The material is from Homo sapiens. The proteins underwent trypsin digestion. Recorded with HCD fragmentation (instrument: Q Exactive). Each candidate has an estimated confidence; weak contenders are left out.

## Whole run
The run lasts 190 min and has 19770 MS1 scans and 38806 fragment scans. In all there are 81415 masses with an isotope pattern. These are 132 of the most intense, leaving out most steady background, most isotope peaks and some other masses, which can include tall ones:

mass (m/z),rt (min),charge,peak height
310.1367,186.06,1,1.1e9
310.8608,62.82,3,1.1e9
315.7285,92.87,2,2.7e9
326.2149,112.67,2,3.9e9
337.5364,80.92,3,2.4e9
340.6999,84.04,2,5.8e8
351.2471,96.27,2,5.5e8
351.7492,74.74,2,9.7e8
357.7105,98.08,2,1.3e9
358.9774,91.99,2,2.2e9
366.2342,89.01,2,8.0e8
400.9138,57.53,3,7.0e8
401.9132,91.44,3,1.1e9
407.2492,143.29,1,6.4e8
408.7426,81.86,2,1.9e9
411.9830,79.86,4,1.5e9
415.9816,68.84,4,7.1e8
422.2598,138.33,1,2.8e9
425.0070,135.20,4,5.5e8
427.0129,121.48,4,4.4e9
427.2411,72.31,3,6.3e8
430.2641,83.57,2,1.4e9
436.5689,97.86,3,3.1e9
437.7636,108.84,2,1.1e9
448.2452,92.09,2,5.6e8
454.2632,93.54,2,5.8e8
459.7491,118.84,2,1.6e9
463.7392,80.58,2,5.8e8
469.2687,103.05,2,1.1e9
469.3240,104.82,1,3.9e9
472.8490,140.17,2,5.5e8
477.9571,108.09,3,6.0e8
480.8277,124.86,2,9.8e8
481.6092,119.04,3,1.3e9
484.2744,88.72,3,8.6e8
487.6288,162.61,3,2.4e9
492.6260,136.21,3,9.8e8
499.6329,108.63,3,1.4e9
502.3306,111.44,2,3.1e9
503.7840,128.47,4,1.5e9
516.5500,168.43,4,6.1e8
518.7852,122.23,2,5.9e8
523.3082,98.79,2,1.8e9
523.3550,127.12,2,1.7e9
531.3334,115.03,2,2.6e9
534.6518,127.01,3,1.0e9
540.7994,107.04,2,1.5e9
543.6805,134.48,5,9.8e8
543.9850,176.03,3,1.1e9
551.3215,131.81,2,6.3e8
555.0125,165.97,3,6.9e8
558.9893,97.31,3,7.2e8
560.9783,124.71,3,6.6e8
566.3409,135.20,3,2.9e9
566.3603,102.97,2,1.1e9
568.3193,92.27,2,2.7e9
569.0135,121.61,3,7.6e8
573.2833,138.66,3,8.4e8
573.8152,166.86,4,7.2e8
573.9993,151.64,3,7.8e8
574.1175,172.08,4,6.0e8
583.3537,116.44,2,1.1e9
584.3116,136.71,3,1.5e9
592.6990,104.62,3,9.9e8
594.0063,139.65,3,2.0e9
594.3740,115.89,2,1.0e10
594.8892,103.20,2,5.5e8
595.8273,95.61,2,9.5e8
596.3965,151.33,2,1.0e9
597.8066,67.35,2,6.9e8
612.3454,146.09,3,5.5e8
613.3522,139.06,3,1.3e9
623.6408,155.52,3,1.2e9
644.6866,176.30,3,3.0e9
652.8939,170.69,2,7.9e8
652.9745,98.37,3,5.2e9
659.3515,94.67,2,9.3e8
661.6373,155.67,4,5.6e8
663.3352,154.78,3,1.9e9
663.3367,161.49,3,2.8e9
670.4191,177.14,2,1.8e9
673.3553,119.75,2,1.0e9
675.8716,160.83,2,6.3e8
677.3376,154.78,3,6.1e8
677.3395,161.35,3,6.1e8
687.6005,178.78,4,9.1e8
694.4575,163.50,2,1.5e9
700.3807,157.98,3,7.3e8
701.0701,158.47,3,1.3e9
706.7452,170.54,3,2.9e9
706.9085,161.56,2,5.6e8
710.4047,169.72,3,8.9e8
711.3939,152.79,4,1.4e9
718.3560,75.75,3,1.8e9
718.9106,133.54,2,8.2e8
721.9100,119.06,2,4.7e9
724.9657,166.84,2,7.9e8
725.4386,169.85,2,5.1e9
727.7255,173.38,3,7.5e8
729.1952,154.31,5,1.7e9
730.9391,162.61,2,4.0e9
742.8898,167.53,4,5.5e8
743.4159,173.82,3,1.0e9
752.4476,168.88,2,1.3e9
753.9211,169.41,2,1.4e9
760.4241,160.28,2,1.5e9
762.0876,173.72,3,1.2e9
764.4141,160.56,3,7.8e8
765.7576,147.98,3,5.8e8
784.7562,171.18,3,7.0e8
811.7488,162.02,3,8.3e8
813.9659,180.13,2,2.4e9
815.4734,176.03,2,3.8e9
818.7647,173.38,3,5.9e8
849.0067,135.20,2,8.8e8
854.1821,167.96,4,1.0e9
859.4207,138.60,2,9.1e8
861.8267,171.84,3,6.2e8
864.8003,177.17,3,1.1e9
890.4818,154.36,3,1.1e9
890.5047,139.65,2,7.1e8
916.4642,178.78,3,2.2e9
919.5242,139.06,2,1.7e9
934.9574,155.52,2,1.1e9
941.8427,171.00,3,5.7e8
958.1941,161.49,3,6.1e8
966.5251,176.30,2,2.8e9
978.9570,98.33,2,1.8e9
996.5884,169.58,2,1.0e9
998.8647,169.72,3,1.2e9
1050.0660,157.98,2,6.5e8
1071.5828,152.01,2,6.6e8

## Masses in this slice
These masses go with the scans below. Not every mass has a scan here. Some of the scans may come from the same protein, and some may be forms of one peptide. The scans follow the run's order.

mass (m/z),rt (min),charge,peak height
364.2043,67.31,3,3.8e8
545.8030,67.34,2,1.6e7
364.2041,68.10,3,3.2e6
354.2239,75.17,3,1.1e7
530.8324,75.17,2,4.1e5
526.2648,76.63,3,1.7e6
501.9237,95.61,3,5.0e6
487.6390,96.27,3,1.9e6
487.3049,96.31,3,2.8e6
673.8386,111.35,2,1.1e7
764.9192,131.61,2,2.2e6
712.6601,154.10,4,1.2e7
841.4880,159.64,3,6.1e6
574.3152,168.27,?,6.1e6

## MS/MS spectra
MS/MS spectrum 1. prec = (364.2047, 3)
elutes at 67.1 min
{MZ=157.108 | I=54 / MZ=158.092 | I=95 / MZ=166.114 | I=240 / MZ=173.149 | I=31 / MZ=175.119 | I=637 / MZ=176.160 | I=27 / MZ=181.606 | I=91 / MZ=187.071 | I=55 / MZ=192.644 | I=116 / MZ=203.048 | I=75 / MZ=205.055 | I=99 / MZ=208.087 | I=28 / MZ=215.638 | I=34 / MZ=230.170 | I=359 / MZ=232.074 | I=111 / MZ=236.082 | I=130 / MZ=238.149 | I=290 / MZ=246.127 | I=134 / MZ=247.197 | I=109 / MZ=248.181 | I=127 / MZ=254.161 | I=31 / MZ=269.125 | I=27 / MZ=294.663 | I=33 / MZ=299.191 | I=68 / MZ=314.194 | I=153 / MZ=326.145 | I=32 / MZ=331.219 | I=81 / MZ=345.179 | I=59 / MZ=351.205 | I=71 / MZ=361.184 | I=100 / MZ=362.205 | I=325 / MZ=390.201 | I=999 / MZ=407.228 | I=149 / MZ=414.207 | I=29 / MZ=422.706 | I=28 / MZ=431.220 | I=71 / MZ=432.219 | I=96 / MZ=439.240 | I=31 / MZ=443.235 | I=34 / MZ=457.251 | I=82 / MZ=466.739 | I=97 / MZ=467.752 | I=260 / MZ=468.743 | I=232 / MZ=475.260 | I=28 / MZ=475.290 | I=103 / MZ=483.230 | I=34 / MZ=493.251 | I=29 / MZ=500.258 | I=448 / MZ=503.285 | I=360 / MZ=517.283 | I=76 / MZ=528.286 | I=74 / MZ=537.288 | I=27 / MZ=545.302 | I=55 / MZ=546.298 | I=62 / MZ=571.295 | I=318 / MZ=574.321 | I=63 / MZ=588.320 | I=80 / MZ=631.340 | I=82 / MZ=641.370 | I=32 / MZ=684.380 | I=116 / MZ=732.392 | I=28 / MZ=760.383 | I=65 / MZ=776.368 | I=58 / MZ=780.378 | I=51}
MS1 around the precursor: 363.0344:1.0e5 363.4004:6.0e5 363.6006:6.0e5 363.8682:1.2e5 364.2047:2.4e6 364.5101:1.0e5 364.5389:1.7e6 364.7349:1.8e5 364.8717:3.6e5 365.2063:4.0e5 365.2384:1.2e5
Plausible peptides:
1. [TMT6plex]-C[Carbamidomethyl]IAGERR (prob. 99%)
Protein: Neutrophil defensin 1 (DEFA1, P59665) (or a close relative)
What each peak is: 157.108 is y1-H2O | 158.092 is y1-NH3 | 166.114 is y2²⁺ | 175.119 is y1 | 187.071 is internal GE | 230.170 is cleaved tag | 294.663 is y5²⁺ | 314.194 is y2-NH3 | 331.219 is y2 | 351.205 is y6²⁺ | 362.205 is a1 | 390.201 is b1 | 414.207 is internal AGER | 443.235 is y3-NH3 | 475.290 is a2 | 500.258 is y4-NH3 | 503.285 is b2 | 517.283 is y4 | 571.295 is y5-NH3 | 574.321 is b3 | 588.320 is y5 | 631.340 is b4 | 684.380 is y6-NH3 | 732.392 is a5 | 760.383 is b5

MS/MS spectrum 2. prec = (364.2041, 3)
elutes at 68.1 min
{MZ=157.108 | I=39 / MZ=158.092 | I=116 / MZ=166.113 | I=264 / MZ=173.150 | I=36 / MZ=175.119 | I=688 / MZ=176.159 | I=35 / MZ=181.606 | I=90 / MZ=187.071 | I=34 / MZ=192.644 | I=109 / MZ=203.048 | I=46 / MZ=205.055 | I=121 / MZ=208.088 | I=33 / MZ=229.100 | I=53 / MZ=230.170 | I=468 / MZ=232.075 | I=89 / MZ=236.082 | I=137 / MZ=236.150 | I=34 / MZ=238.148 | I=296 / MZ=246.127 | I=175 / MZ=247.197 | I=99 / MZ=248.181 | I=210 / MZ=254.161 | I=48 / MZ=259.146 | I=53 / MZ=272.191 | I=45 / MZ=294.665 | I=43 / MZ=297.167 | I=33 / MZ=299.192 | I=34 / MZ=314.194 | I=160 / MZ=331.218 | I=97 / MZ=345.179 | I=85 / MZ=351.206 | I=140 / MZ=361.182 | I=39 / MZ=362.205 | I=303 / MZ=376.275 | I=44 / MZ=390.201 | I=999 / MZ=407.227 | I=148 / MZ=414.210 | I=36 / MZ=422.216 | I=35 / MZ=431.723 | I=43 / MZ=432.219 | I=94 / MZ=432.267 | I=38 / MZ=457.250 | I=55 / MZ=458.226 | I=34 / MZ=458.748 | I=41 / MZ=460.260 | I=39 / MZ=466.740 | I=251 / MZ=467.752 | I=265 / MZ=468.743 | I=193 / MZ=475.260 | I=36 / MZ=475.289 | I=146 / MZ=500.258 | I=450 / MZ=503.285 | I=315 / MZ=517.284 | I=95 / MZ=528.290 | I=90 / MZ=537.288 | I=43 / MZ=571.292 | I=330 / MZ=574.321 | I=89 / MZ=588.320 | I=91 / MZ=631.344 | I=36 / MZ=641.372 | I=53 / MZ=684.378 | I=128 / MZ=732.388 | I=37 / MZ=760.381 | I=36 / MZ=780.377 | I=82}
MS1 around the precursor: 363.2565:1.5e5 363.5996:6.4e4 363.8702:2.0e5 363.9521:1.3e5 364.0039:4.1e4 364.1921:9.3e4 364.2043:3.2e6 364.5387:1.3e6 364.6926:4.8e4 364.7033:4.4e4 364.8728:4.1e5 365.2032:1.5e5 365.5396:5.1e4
The same precursor as scan 1. Recurring here: scan 1's b5, y1, y2, y2²⁺, y4, y5, y5²⁺ and y6²⁺.
Plausible peptides:
1. [TMT6plex]-C[Carbamidomethyl]IAGERR (prob. 99%)
Protein: Neutrophil defensin 1 (DEFA1, P59665) (or a close relative)
What each peak is: 157.108 is y1-H2O | 158.092 is y1-NH3 | 166.113 is y2²⁺ | 175.119 is y1 | 187.071 is internal GE | 230.170 is cleaved tag | 259.146 is y4²⁺ | 294.665 is y5²⁺ | 314.194 is y2-NH3 | 331.218 is y2 | 351.206 is y6²⁺ | 362.205 is a1 | 390.201 is b1 | 414.210 is internal AGER | 458.748 is b6²⁺ | 460.260 is y3 | 475.289 is a2 | 500.258 is y4-NH3 | 503.285 is b2 | 517.284 is y4 | 571.292 is y5-NH3 | 574.321 is b3 | 588.320 is y5 | 631.344 is b4 | 684.378 is y6-NH3 | 732.388 is a5 | 760.381 is b5

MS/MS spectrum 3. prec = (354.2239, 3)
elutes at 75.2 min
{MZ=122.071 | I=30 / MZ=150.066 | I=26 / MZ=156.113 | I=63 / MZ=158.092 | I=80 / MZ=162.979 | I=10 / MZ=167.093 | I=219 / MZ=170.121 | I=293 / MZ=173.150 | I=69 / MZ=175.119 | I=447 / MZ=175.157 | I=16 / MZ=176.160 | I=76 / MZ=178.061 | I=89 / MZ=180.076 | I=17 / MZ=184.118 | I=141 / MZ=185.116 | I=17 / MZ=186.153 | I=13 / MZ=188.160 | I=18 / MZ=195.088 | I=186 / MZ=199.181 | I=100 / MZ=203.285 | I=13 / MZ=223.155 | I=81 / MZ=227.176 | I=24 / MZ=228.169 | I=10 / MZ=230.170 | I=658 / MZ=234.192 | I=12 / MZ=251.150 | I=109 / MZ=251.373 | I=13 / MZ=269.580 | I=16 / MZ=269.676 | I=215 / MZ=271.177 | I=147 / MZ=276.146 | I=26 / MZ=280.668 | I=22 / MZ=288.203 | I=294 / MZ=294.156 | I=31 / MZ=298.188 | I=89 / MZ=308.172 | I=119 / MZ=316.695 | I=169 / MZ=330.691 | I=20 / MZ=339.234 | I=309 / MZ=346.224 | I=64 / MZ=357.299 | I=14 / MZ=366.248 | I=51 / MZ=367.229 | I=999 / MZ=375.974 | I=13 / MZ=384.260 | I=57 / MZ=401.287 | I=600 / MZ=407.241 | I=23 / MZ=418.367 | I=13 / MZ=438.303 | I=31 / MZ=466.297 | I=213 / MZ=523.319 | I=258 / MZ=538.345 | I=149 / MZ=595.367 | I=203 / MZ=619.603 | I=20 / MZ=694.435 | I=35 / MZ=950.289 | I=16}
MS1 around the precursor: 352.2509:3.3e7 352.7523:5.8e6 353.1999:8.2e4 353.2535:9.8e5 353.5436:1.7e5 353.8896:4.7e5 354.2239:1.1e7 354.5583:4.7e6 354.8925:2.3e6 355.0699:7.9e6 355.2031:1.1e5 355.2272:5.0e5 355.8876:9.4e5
Plausible peptides:
1. [TMT6plex]-HVGHLLR (prob. 99%)
Protein: Glutathione synthetase (GSS, P48637)
What each peak is: 158.092 is y1-NH3 | 167.093 is internal GH-CO | 175.119 is y1 | 184.118 is b1²⁺ | 195.088 is internal GH | 199.181 is internal LL-CO | 223.155 is internal HL-CO | 227.176 is internal LL | 230.170 is cleaved tag | 251.150 is internal HL | 269.676 is y4²⁺ | 271.177 is y2-NH3 | 288.203 is y2 | 294.156 is internal VGH | 298.188 is y5²⁺ | 308.172 is internal GHL | 330.691 is b4²⁺ | 339.234 is a1 | 367.229 is b1 | 384.260 is y3-NH3 | 401.287 is y3 | 407.241 is internal VGHL | 438.303 is a2 | 466.297 is b2 | 523.319 is b3 | 538.345 is y4 | 595.367 is y5 | 694.435 is y6

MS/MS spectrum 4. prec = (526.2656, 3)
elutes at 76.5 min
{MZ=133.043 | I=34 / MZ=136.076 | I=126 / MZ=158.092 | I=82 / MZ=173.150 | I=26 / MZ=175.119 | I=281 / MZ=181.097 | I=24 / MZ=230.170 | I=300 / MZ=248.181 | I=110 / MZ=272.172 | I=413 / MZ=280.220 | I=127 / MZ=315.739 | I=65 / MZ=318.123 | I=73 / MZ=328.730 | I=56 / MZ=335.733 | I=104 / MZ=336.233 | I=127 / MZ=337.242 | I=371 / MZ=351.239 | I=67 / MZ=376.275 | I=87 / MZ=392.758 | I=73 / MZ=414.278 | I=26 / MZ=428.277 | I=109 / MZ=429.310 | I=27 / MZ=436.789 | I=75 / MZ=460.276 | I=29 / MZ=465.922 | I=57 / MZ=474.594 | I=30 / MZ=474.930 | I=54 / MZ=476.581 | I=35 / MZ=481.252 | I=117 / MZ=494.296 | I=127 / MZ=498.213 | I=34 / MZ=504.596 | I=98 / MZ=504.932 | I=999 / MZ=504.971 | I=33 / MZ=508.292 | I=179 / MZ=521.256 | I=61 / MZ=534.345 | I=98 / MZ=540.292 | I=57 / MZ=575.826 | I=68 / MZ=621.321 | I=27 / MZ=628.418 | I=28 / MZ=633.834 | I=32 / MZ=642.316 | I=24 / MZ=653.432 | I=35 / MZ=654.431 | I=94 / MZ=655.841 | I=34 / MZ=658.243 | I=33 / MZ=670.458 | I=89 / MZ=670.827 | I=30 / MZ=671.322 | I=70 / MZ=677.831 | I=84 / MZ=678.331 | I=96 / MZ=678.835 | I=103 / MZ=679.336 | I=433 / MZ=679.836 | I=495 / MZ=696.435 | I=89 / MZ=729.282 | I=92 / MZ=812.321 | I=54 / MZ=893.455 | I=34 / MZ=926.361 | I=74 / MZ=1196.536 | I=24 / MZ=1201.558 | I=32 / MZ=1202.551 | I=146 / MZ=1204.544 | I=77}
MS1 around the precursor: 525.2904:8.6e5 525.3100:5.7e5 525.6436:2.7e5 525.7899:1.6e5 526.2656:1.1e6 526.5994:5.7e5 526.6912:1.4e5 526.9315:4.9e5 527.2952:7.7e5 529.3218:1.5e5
Plausible peptides:
1. [TMT6plex]-K[TMT6plex]NM[Oxidation]AC[Carbamidomethyl]YC[Carbamidomethyl]R (prob. 90%)
Protein: Neutrophil defensin 1 (DEFA1, P59665)
What each peak is: 133.043 is imm. C(cam) | 136.076 is imm. Y | 158.092 is y1-NH3 | 175.119 is y1 | 230.170 is cleaved tag | 318.123 is y2-NH3 | 351.239 is b2²⁺ | 460.276 is b4²⁺ | 498.213 is y3 | 504.932 is precursor-CH4SO³⁺ | 540.292 is b5²⁺ | 658.243 is y4 | 729.282 is y5 | 812.321 is y6-CH4SO | 926.361 is y7-CH4SO

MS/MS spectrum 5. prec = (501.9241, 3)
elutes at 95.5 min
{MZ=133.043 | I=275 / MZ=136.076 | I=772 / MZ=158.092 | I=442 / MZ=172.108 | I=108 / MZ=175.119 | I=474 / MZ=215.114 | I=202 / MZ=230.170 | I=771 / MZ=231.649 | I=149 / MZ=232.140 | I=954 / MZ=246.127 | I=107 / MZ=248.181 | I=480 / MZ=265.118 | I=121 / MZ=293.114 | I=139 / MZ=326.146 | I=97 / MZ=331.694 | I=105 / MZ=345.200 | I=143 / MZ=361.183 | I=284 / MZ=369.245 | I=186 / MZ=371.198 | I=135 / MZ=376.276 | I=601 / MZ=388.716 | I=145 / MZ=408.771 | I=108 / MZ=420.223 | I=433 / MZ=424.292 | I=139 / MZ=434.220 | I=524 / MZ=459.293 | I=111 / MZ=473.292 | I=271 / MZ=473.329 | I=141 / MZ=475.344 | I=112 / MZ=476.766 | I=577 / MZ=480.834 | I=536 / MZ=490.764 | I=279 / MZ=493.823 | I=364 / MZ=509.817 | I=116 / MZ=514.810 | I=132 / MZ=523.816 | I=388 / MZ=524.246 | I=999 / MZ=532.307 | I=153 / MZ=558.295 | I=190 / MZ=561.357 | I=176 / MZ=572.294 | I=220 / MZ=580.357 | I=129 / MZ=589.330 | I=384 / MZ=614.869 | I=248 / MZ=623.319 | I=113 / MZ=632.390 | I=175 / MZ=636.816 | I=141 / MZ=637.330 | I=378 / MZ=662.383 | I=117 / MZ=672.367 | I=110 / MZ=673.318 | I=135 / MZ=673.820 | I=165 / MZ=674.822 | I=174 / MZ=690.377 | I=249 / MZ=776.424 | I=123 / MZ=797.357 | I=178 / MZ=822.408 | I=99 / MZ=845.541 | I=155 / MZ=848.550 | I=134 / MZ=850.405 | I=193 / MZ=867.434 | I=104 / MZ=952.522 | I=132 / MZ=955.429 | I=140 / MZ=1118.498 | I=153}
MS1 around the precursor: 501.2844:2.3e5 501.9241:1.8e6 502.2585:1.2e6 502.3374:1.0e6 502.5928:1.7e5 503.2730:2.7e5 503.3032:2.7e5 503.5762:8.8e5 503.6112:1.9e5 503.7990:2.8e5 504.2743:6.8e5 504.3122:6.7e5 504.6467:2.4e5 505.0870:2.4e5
Plausible peptides:
1. [TMT6plex]-RYGTC[Carbamidomethyl]IYQ[Deamidated]GR (prob. 99%)
Protein: Neutrophil defensin 1 (DEFA1, P59665) (or a close relative)
What each peak is: 133.043 is imm. C(cam) | 136.076 is imm. Y | 158.092 is y1-NH3 | 175.119 is y1 | 215.114 is y2-NH3 | 230.170 is cleaved tag | 232.140 is y2 | 265.118 is internal YQ[Deamidated]-CO | 293.114 is internal YQ[Deamidated] | 345.200 is b4-H2O²⁺ | 361.183 is y3 | 434.220 is b5²⁺ | 490.764 is b6²⁺ | 524.246 is y4 | 532.307 is b2-NH3 | 572.294 is b7²⁺ | 589.330 is b3-NH3 | 636.816 is b8²⁺ | 637.330 is y5 | 690.377 is b4-NH3 | 797.357 is y6 | 850.405 is b5-NH3 | 867.434 is b5 | 955.429 is y8 | 1118.498 is y9

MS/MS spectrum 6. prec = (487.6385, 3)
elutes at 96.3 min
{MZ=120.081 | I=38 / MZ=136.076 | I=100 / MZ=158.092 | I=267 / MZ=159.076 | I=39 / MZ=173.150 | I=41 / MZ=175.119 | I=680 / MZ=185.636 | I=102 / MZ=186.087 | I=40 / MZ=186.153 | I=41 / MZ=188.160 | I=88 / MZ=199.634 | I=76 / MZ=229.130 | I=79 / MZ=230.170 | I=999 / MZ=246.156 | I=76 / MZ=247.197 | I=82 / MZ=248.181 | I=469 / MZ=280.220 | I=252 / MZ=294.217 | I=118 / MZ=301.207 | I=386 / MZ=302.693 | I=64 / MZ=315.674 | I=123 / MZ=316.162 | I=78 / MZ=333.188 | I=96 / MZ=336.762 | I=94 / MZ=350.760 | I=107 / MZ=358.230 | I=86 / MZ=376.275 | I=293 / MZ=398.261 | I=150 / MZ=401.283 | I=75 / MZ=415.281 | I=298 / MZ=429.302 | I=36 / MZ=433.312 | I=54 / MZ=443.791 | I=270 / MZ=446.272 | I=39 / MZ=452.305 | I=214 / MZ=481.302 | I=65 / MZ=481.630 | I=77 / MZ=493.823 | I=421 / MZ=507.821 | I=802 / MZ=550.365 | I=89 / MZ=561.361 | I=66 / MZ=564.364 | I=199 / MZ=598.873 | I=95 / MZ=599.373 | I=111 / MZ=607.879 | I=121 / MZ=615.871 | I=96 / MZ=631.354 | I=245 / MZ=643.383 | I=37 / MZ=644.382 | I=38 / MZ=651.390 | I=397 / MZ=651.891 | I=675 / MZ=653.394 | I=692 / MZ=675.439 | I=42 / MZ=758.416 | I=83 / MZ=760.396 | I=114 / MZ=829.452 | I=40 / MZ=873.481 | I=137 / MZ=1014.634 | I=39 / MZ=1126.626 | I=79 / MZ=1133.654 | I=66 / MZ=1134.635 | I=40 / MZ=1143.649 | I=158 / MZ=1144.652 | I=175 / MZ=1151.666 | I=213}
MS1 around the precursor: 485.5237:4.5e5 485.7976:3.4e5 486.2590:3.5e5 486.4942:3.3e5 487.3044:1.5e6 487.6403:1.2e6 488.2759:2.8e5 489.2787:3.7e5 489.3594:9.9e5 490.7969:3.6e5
Plausible peptides:
1. [TMT6plex]-K[TMT6plex]LEGQISAR as its M+1 isotope (prob. 99%)
Protein: Oxidized low-density lipoprotein receptor 1 (OLR1, P78380)
What each peak is: 158.092 is y1-NH3 | 175.119 is y1 | 229.130 is y2-NH3 | 230.170 is cleaved tag | 246.156 is y2 | 294.217 is b1²⁺ | 316.162 is y3-NH3 | 333.188 is y3 | 350.760 is b2²⁺ | 415.281 is b3²⁺ | 443.791 is b4²⁺ | 446.272 is y4 | 481.302 is precursor-H2O³⁺ | 481.630 is precursor-NH3³⁺ | 507.821 is b5²⁺ | 564.364 is b6²⁺ | 598.873 is b7-H2O²⁺ | 599.373 is b7-H2O²⁺+i | 607.879 is b7²⁺ | 631.354 is y6 | 760.396 is y7 | 873.481 is y8 | 1014.634 is b5

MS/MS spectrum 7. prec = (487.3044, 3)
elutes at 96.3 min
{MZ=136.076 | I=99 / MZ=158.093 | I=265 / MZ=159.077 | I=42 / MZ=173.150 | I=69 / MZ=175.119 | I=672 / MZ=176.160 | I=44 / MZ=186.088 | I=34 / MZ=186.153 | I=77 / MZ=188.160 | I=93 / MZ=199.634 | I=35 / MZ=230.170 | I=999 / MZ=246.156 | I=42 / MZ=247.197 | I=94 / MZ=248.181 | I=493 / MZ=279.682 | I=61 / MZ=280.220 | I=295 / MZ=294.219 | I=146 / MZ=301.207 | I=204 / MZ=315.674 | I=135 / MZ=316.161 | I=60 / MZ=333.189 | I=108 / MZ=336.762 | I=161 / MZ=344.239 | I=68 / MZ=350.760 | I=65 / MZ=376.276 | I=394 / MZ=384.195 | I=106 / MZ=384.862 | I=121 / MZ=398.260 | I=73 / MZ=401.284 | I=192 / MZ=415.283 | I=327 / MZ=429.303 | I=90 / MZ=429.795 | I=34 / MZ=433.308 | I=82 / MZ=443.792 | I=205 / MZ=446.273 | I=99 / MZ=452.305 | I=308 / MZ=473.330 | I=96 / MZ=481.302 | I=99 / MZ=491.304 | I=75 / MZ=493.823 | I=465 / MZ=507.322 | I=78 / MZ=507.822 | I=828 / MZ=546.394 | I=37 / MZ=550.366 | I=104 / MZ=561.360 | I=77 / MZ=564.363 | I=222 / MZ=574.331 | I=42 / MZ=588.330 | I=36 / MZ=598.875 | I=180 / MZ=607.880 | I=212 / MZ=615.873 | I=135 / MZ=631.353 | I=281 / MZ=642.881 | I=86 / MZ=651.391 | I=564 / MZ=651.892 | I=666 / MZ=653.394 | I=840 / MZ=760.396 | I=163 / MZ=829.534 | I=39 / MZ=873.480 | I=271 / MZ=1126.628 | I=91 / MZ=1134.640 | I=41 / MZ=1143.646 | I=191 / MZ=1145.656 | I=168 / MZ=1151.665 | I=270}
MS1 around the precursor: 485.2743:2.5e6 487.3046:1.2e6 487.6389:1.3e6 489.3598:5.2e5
Plausible peptides:
1. [TMT6plex]-K[TMT6plex]LEGQISAR (prob. 99%)
Protein: Oxidized low-density lipoprotein receptor 1 (OLR1, P78380)
What each peak is: 158.093 is y1-NH3 | 175.119 is y1 | 230.170 is cleaved tag | 246.156 is y2 | 294.219 is b1²⁺ | 316.161 is y3-NH3 | 333.189 is y3 | 350.760 is b2²⁺ | 415.283 is b3²⁺ | 443.792 is b4²⁺ | 446.273 is y4 | 481.302 is precursor-H2O³⁺ | 507.822 is b5²⁺ | 564.363 is b6²⁺ | 574.331 is y5 | 598.875 is b7-H2O²⁺ | 607.880 is b7²⁺ | 631.353 is y6 | 760.396 is y7 | 873.480 is y8

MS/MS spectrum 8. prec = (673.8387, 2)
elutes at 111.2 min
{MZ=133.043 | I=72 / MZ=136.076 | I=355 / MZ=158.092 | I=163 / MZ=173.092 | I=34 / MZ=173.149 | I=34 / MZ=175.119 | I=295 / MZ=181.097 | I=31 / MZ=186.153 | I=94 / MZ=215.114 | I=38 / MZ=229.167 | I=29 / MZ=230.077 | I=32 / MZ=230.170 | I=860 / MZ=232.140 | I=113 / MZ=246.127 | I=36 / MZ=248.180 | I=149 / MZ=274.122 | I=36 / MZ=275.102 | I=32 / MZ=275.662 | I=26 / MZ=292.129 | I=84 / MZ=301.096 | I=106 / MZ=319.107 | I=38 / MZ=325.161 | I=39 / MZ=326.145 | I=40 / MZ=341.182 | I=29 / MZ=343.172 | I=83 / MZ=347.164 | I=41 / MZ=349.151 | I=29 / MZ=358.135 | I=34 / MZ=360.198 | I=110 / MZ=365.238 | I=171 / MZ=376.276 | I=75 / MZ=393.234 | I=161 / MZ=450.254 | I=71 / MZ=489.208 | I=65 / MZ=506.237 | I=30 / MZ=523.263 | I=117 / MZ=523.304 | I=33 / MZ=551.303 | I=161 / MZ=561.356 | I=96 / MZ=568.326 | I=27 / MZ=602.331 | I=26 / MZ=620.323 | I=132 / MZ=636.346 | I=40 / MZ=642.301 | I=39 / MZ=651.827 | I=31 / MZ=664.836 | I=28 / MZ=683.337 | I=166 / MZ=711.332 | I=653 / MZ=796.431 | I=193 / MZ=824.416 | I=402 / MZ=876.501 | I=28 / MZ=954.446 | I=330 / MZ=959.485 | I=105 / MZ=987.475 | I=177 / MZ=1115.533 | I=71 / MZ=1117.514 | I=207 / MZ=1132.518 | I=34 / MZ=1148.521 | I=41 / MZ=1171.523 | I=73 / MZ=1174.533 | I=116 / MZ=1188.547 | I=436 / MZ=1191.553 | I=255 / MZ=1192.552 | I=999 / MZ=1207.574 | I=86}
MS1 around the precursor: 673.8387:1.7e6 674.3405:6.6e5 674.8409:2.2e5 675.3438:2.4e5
Plausible peptides:
1. [TMT6plex]-YGTC[Carbamidomethyl]IYQGR (prob. 99%)
Protein: Neutrophil defensin 1 (DEFA1, P59665) (or a close relative)
What each peak is: 133.043 is imm. C(cam) | 136.076 is imm. Y | 158.092 is y1-NH3 | 175.119 is y1 | 215.114 is y2-NH3 | 230.170 is cleaved tag | 232.140 is y2 | 246.127 is internal C[Carbamidomethyl]I-CO | 274.122 is internal C[Carbamidomethyl]I | 292.129 is internal YQ | 301.096 is internal GTC[Carbamidomethyl]-H2O | 319.107 is internal GTC[Carbamidomethyl] | 343.172 is y3-NH3 | 349.151 is internal YQG | 360.198 is y3 | 365.238 is a1 | 393.234 is b1 | 450.254 is b2 | 506.237 is y4-NH3 | 523.263 is y4 | 523.304 is a3 | 551.303 is b3 | 636.346 is y5 | 664.836 is precursor-H2O²⁺ | 683.337 is a4 | 711.332 is b4 | 824.416 is b5 | 954.446 is y8 | 959.485 is a6 | 987.475 is b6 | 1115.533 is b7

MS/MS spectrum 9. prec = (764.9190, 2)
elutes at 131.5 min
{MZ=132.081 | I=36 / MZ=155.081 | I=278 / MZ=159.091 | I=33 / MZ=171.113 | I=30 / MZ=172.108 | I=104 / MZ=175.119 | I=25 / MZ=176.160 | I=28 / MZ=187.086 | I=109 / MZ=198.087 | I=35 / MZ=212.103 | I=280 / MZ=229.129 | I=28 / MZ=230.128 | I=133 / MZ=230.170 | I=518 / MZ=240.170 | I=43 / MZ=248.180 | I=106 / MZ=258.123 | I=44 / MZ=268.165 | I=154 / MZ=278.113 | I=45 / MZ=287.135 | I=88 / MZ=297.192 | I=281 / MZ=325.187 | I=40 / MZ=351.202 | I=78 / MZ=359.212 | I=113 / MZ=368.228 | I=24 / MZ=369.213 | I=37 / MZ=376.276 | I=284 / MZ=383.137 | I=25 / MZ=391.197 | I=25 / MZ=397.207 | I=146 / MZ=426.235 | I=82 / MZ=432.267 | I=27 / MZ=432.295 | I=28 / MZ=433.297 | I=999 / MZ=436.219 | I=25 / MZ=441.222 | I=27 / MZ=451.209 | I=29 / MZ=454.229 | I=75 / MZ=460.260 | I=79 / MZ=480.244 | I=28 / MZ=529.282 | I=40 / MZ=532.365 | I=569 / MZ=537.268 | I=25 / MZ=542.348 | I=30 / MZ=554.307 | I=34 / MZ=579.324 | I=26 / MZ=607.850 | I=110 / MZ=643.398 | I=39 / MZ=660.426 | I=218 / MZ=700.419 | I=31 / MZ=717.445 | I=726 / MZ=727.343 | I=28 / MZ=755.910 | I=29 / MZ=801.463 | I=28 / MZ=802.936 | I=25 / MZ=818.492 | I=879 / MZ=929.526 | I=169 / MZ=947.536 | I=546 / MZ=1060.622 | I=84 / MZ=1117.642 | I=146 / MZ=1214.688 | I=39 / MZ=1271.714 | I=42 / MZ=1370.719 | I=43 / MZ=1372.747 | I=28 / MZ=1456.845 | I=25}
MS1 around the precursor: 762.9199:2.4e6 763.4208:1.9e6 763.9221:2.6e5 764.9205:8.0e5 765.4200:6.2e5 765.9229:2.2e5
Plausible peptides:
1. AWGPGLETGQVGK[TMT6plex] (prob. 99%)
Protein: Filamin-C (FLNC, Q14315)
What each peak is: 155.081 is internal GP | 159.091 is imm. W | 171.113 is internal GL | 212.103 is internal GPG | 230.128 is a2 | 230.170 is cleaved tag | 258.123 is b2 | 268.165 is internal PGL | 287.135 is internal TGQ | 325.187 is internal GPGL | 376.276 is y1 | 397.207 is internal PGLE | 433.297 is y2 | 451.209 is b5-H2O | 532.365 is y3 | 607.850 is y10²⁺ | 643.398 is y4-NH3 | 660.426 is y4 | 700.419 is y5-NH3 | 717.445 is y5 | 755.910 is precursor-H2O²⁺ | 801.463 is y6-NH3 | 818.492 is y6 | 929.526 is y7-H2O | 947.536 is y7 | 1060.622 is y8 | 1117.642 is y9 | 1214.688 is y10 | 1271.714 is y11

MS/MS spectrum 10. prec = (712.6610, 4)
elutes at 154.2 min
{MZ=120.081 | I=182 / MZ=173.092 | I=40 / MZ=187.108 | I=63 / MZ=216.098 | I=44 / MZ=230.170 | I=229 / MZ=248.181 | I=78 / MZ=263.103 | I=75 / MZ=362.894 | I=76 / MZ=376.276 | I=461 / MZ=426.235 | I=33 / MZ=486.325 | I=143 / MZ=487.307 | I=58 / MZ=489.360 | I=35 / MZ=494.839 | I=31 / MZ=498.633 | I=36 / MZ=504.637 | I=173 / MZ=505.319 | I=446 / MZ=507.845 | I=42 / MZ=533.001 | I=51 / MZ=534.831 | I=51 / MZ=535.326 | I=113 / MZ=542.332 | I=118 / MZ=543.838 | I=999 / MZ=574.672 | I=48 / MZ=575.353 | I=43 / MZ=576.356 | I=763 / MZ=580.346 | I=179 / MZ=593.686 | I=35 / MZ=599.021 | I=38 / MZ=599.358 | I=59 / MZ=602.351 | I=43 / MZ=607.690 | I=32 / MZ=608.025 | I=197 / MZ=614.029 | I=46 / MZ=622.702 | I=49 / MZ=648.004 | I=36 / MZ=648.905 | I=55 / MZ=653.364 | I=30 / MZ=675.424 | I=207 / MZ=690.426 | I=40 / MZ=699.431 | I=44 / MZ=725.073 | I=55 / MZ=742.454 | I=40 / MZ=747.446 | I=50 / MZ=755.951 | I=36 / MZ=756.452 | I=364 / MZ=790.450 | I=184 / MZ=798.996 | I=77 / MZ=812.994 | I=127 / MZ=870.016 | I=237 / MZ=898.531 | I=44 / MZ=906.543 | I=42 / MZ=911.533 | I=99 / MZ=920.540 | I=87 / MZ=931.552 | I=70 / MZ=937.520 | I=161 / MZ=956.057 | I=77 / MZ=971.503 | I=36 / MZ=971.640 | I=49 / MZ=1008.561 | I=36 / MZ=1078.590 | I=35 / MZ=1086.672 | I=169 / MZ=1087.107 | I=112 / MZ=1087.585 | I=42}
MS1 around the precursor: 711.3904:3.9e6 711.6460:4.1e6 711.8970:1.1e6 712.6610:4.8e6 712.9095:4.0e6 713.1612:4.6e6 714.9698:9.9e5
Plausible peptides:
1. [TMT6plex]-LRK[TMT6plex]DDPLTNLNTAFDVAEK[TMT6plex] (prob. 99%)
Protein: Alpha-actinin-1 (ACTN1, P12814)
What each peak is: 120.081 is imm. F | 173.092 is internal TA | 216.098 is internal TN | 230.170 is cleaved tag | 263.103 is internal FD | 362.894 is b5³⁺ | 376.276 is y1 | 426.235 is internal PLTN | 486.325 is b4²⁺ | 487.307 is y2-H2O | 504.637 is b9³⁺ | 505.319 is y2 | 534.831 is b5-H2O²⁺ | 535.326 is b5-NH3²⁺ | 542.332 is b10³⁺ | 543.838 is b5²⁺ | 576.356 is y3 | 580.346 is b11³⁺ | 614.029 is b12³⁺ | 648.905 is b7²⁺ | 653.364 is internal PLTNLN | 675.424 is y4 | 690.426 is b8-H2O²⁺ | 699.431 is b8²⁺ | 725.073 is b15³⁺ | 747.446 is b9-H2O²⁺ | 756.452 is b9²⁺ | 790.450 is y5 | 812.994 is b10²⁺ | 870.016 is b11²⁺ | 911.533 is b12-H2O²⁺ | 920.540 is b12²⁺ | 937.520 is y6 | 956.057 is b13²⁺ | 971.640 is b4 | 1008.561 is y7 | 1078.590 is b15-NH3²⁺ | 1086.672 is b5 | 1087.107 is b15²⁺

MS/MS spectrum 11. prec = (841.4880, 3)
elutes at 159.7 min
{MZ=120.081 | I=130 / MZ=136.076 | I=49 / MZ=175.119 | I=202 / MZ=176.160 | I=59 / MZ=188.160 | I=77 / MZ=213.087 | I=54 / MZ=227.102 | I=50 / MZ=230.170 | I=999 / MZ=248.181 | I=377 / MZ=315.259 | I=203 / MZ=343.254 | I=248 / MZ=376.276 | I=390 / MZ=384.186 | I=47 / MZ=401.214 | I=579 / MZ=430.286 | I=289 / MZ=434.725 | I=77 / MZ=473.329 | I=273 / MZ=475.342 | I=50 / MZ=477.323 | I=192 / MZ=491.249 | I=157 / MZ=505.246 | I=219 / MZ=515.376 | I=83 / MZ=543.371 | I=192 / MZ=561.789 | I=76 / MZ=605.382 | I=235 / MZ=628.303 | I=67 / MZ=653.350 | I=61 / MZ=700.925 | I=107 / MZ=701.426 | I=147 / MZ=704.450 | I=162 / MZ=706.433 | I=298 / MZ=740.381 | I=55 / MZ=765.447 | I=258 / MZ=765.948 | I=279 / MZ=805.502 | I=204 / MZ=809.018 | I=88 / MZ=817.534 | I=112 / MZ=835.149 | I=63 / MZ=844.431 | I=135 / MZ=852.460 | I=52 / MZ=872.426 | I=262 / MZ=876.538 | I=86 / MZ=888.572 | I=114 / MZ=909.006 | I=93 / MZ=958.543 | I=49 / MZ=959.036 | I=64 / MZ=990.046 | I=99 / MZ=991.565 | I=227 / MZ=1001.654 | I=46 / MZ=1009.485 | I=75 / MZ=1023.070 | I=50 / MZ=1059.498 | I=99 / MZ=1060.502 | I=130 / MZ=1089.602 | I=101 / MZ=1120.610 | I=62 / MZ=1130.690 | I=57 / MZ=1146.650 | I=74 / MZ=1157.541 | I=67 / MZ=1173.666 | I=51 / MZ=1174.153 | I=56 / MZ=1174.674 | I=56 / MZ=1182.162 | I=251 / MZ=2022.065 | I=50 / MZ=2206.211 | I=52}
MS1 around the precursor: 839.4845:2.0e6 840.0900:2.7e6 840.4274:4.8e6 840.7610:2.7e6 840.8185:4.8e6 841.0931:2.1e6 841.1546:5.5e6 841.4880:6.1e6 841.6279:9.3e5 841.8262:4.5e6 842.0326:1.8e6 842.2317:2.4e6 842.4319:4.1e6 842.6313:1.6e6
Plausible peptides:
1. [TMT6plex]-LSLYVADENRELALVQTK[TMT6plex] as its M+2 isotope (prob. 99%)
Protein: E3 ubiquitin-protein ligase NEDD4-like (NEDD4L, Q96PU5)
What each peak is: 136.076 is imm. Y | 230.170 is cleaved tag | 315.259 is a1 | 343.254 is b1 | 376.276 is y1 | 430.286 is b2 | 477.323 is y2 | 515.376 is a3 | 543.371 is b3 | 605.382 is y3 | 700.925 is y10²⁺ | 701.426 is y10²⁺+i | 704.450 is y4 | 706.433 is b4 | 765.447 is y11²⁺ | 765.948 is y11²⁺+i | 805.502 is b5 | 817.534 is y5 | 835.149 is precursor-NH3³⁺ | 852.460 is b13²⁺ | 876.538 is b6 | 888.572 is y6 | 909.006 is b14²⁺ | 958.543 is b15²⁺ | 991.565 is b7 | 1001.654 is y7 | 1089.602 is y17²⁺ | 1120.610 is b8 | 1130.690 is y8

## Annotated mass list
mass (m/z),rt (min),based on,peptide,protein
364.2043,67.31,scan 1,[TMT6plex]-C[Carbamidomethyl]IAGERR,DEFA1 (or a close relative)
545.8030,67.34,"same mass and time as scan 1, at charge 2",[TMT6plex]-C[Carbamidomethyl]IAGERR,DEFA1 (or a close relative)
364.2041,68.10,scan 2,[TMT6plex]-C[Carbamidomethyl]IAGERR,DEFA1 (or a close relative)
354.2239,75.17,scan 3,[TMT6plex]-HVGHLLR,GSS
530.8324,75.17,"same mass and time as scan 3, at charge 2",[TMT6plex]-HVGHLLR,GSS
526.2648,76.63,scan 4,[TMT6plex]-K[TMT6plex]NM[Oxidation]AC[Carbamidomethyl]YC[Carbamidomethyl]R,DEFA1
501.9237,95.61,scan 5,[TMT6plex]-RYGTC[Carbamidomethyl]IYQ[Deamidated]GR,DEFA1 (or a close relative)
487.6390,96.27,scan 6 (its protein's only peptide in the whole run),[TMT6plex]-K[TMT6plex]LEGQISAR as its M+1 isotope,OLR1 (rests on one peptide)
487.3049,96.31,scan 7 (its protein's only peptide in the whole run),[TMT6plex]-K[TMT6plex]LEGQISAR,OLR1 (rests on one peptide)
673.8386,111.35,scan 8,[TMT6plex]-YGTC[Carbamidomethyl]IYQGR,DEFA1 (or a close relative)
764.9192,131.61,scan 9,AWGPGLETGQVGK[TMT6plex],FLNC
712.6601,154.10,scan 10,[TMT6plex]-LRK[TMT6plex]DDPLTNLNTAFDVAEK[TMT6plex],ACTN1
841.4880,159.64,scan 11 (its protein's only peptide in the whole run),[TMT6plex]-LSLYVADENRELALVQTK[TMT6plex] as its M+2 isotope,NEDD4L (rests on one peptide)
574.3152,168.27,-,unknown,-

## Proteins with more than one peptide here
- Scans 1, 2, 4, 5 and 8: 4 peptides of Neutrophil defensin 1 (DEFA1, P59665). These scans cover residues 62-69 and 73-88 of its 94 residues. 3 of the peptides could also come from a close relative.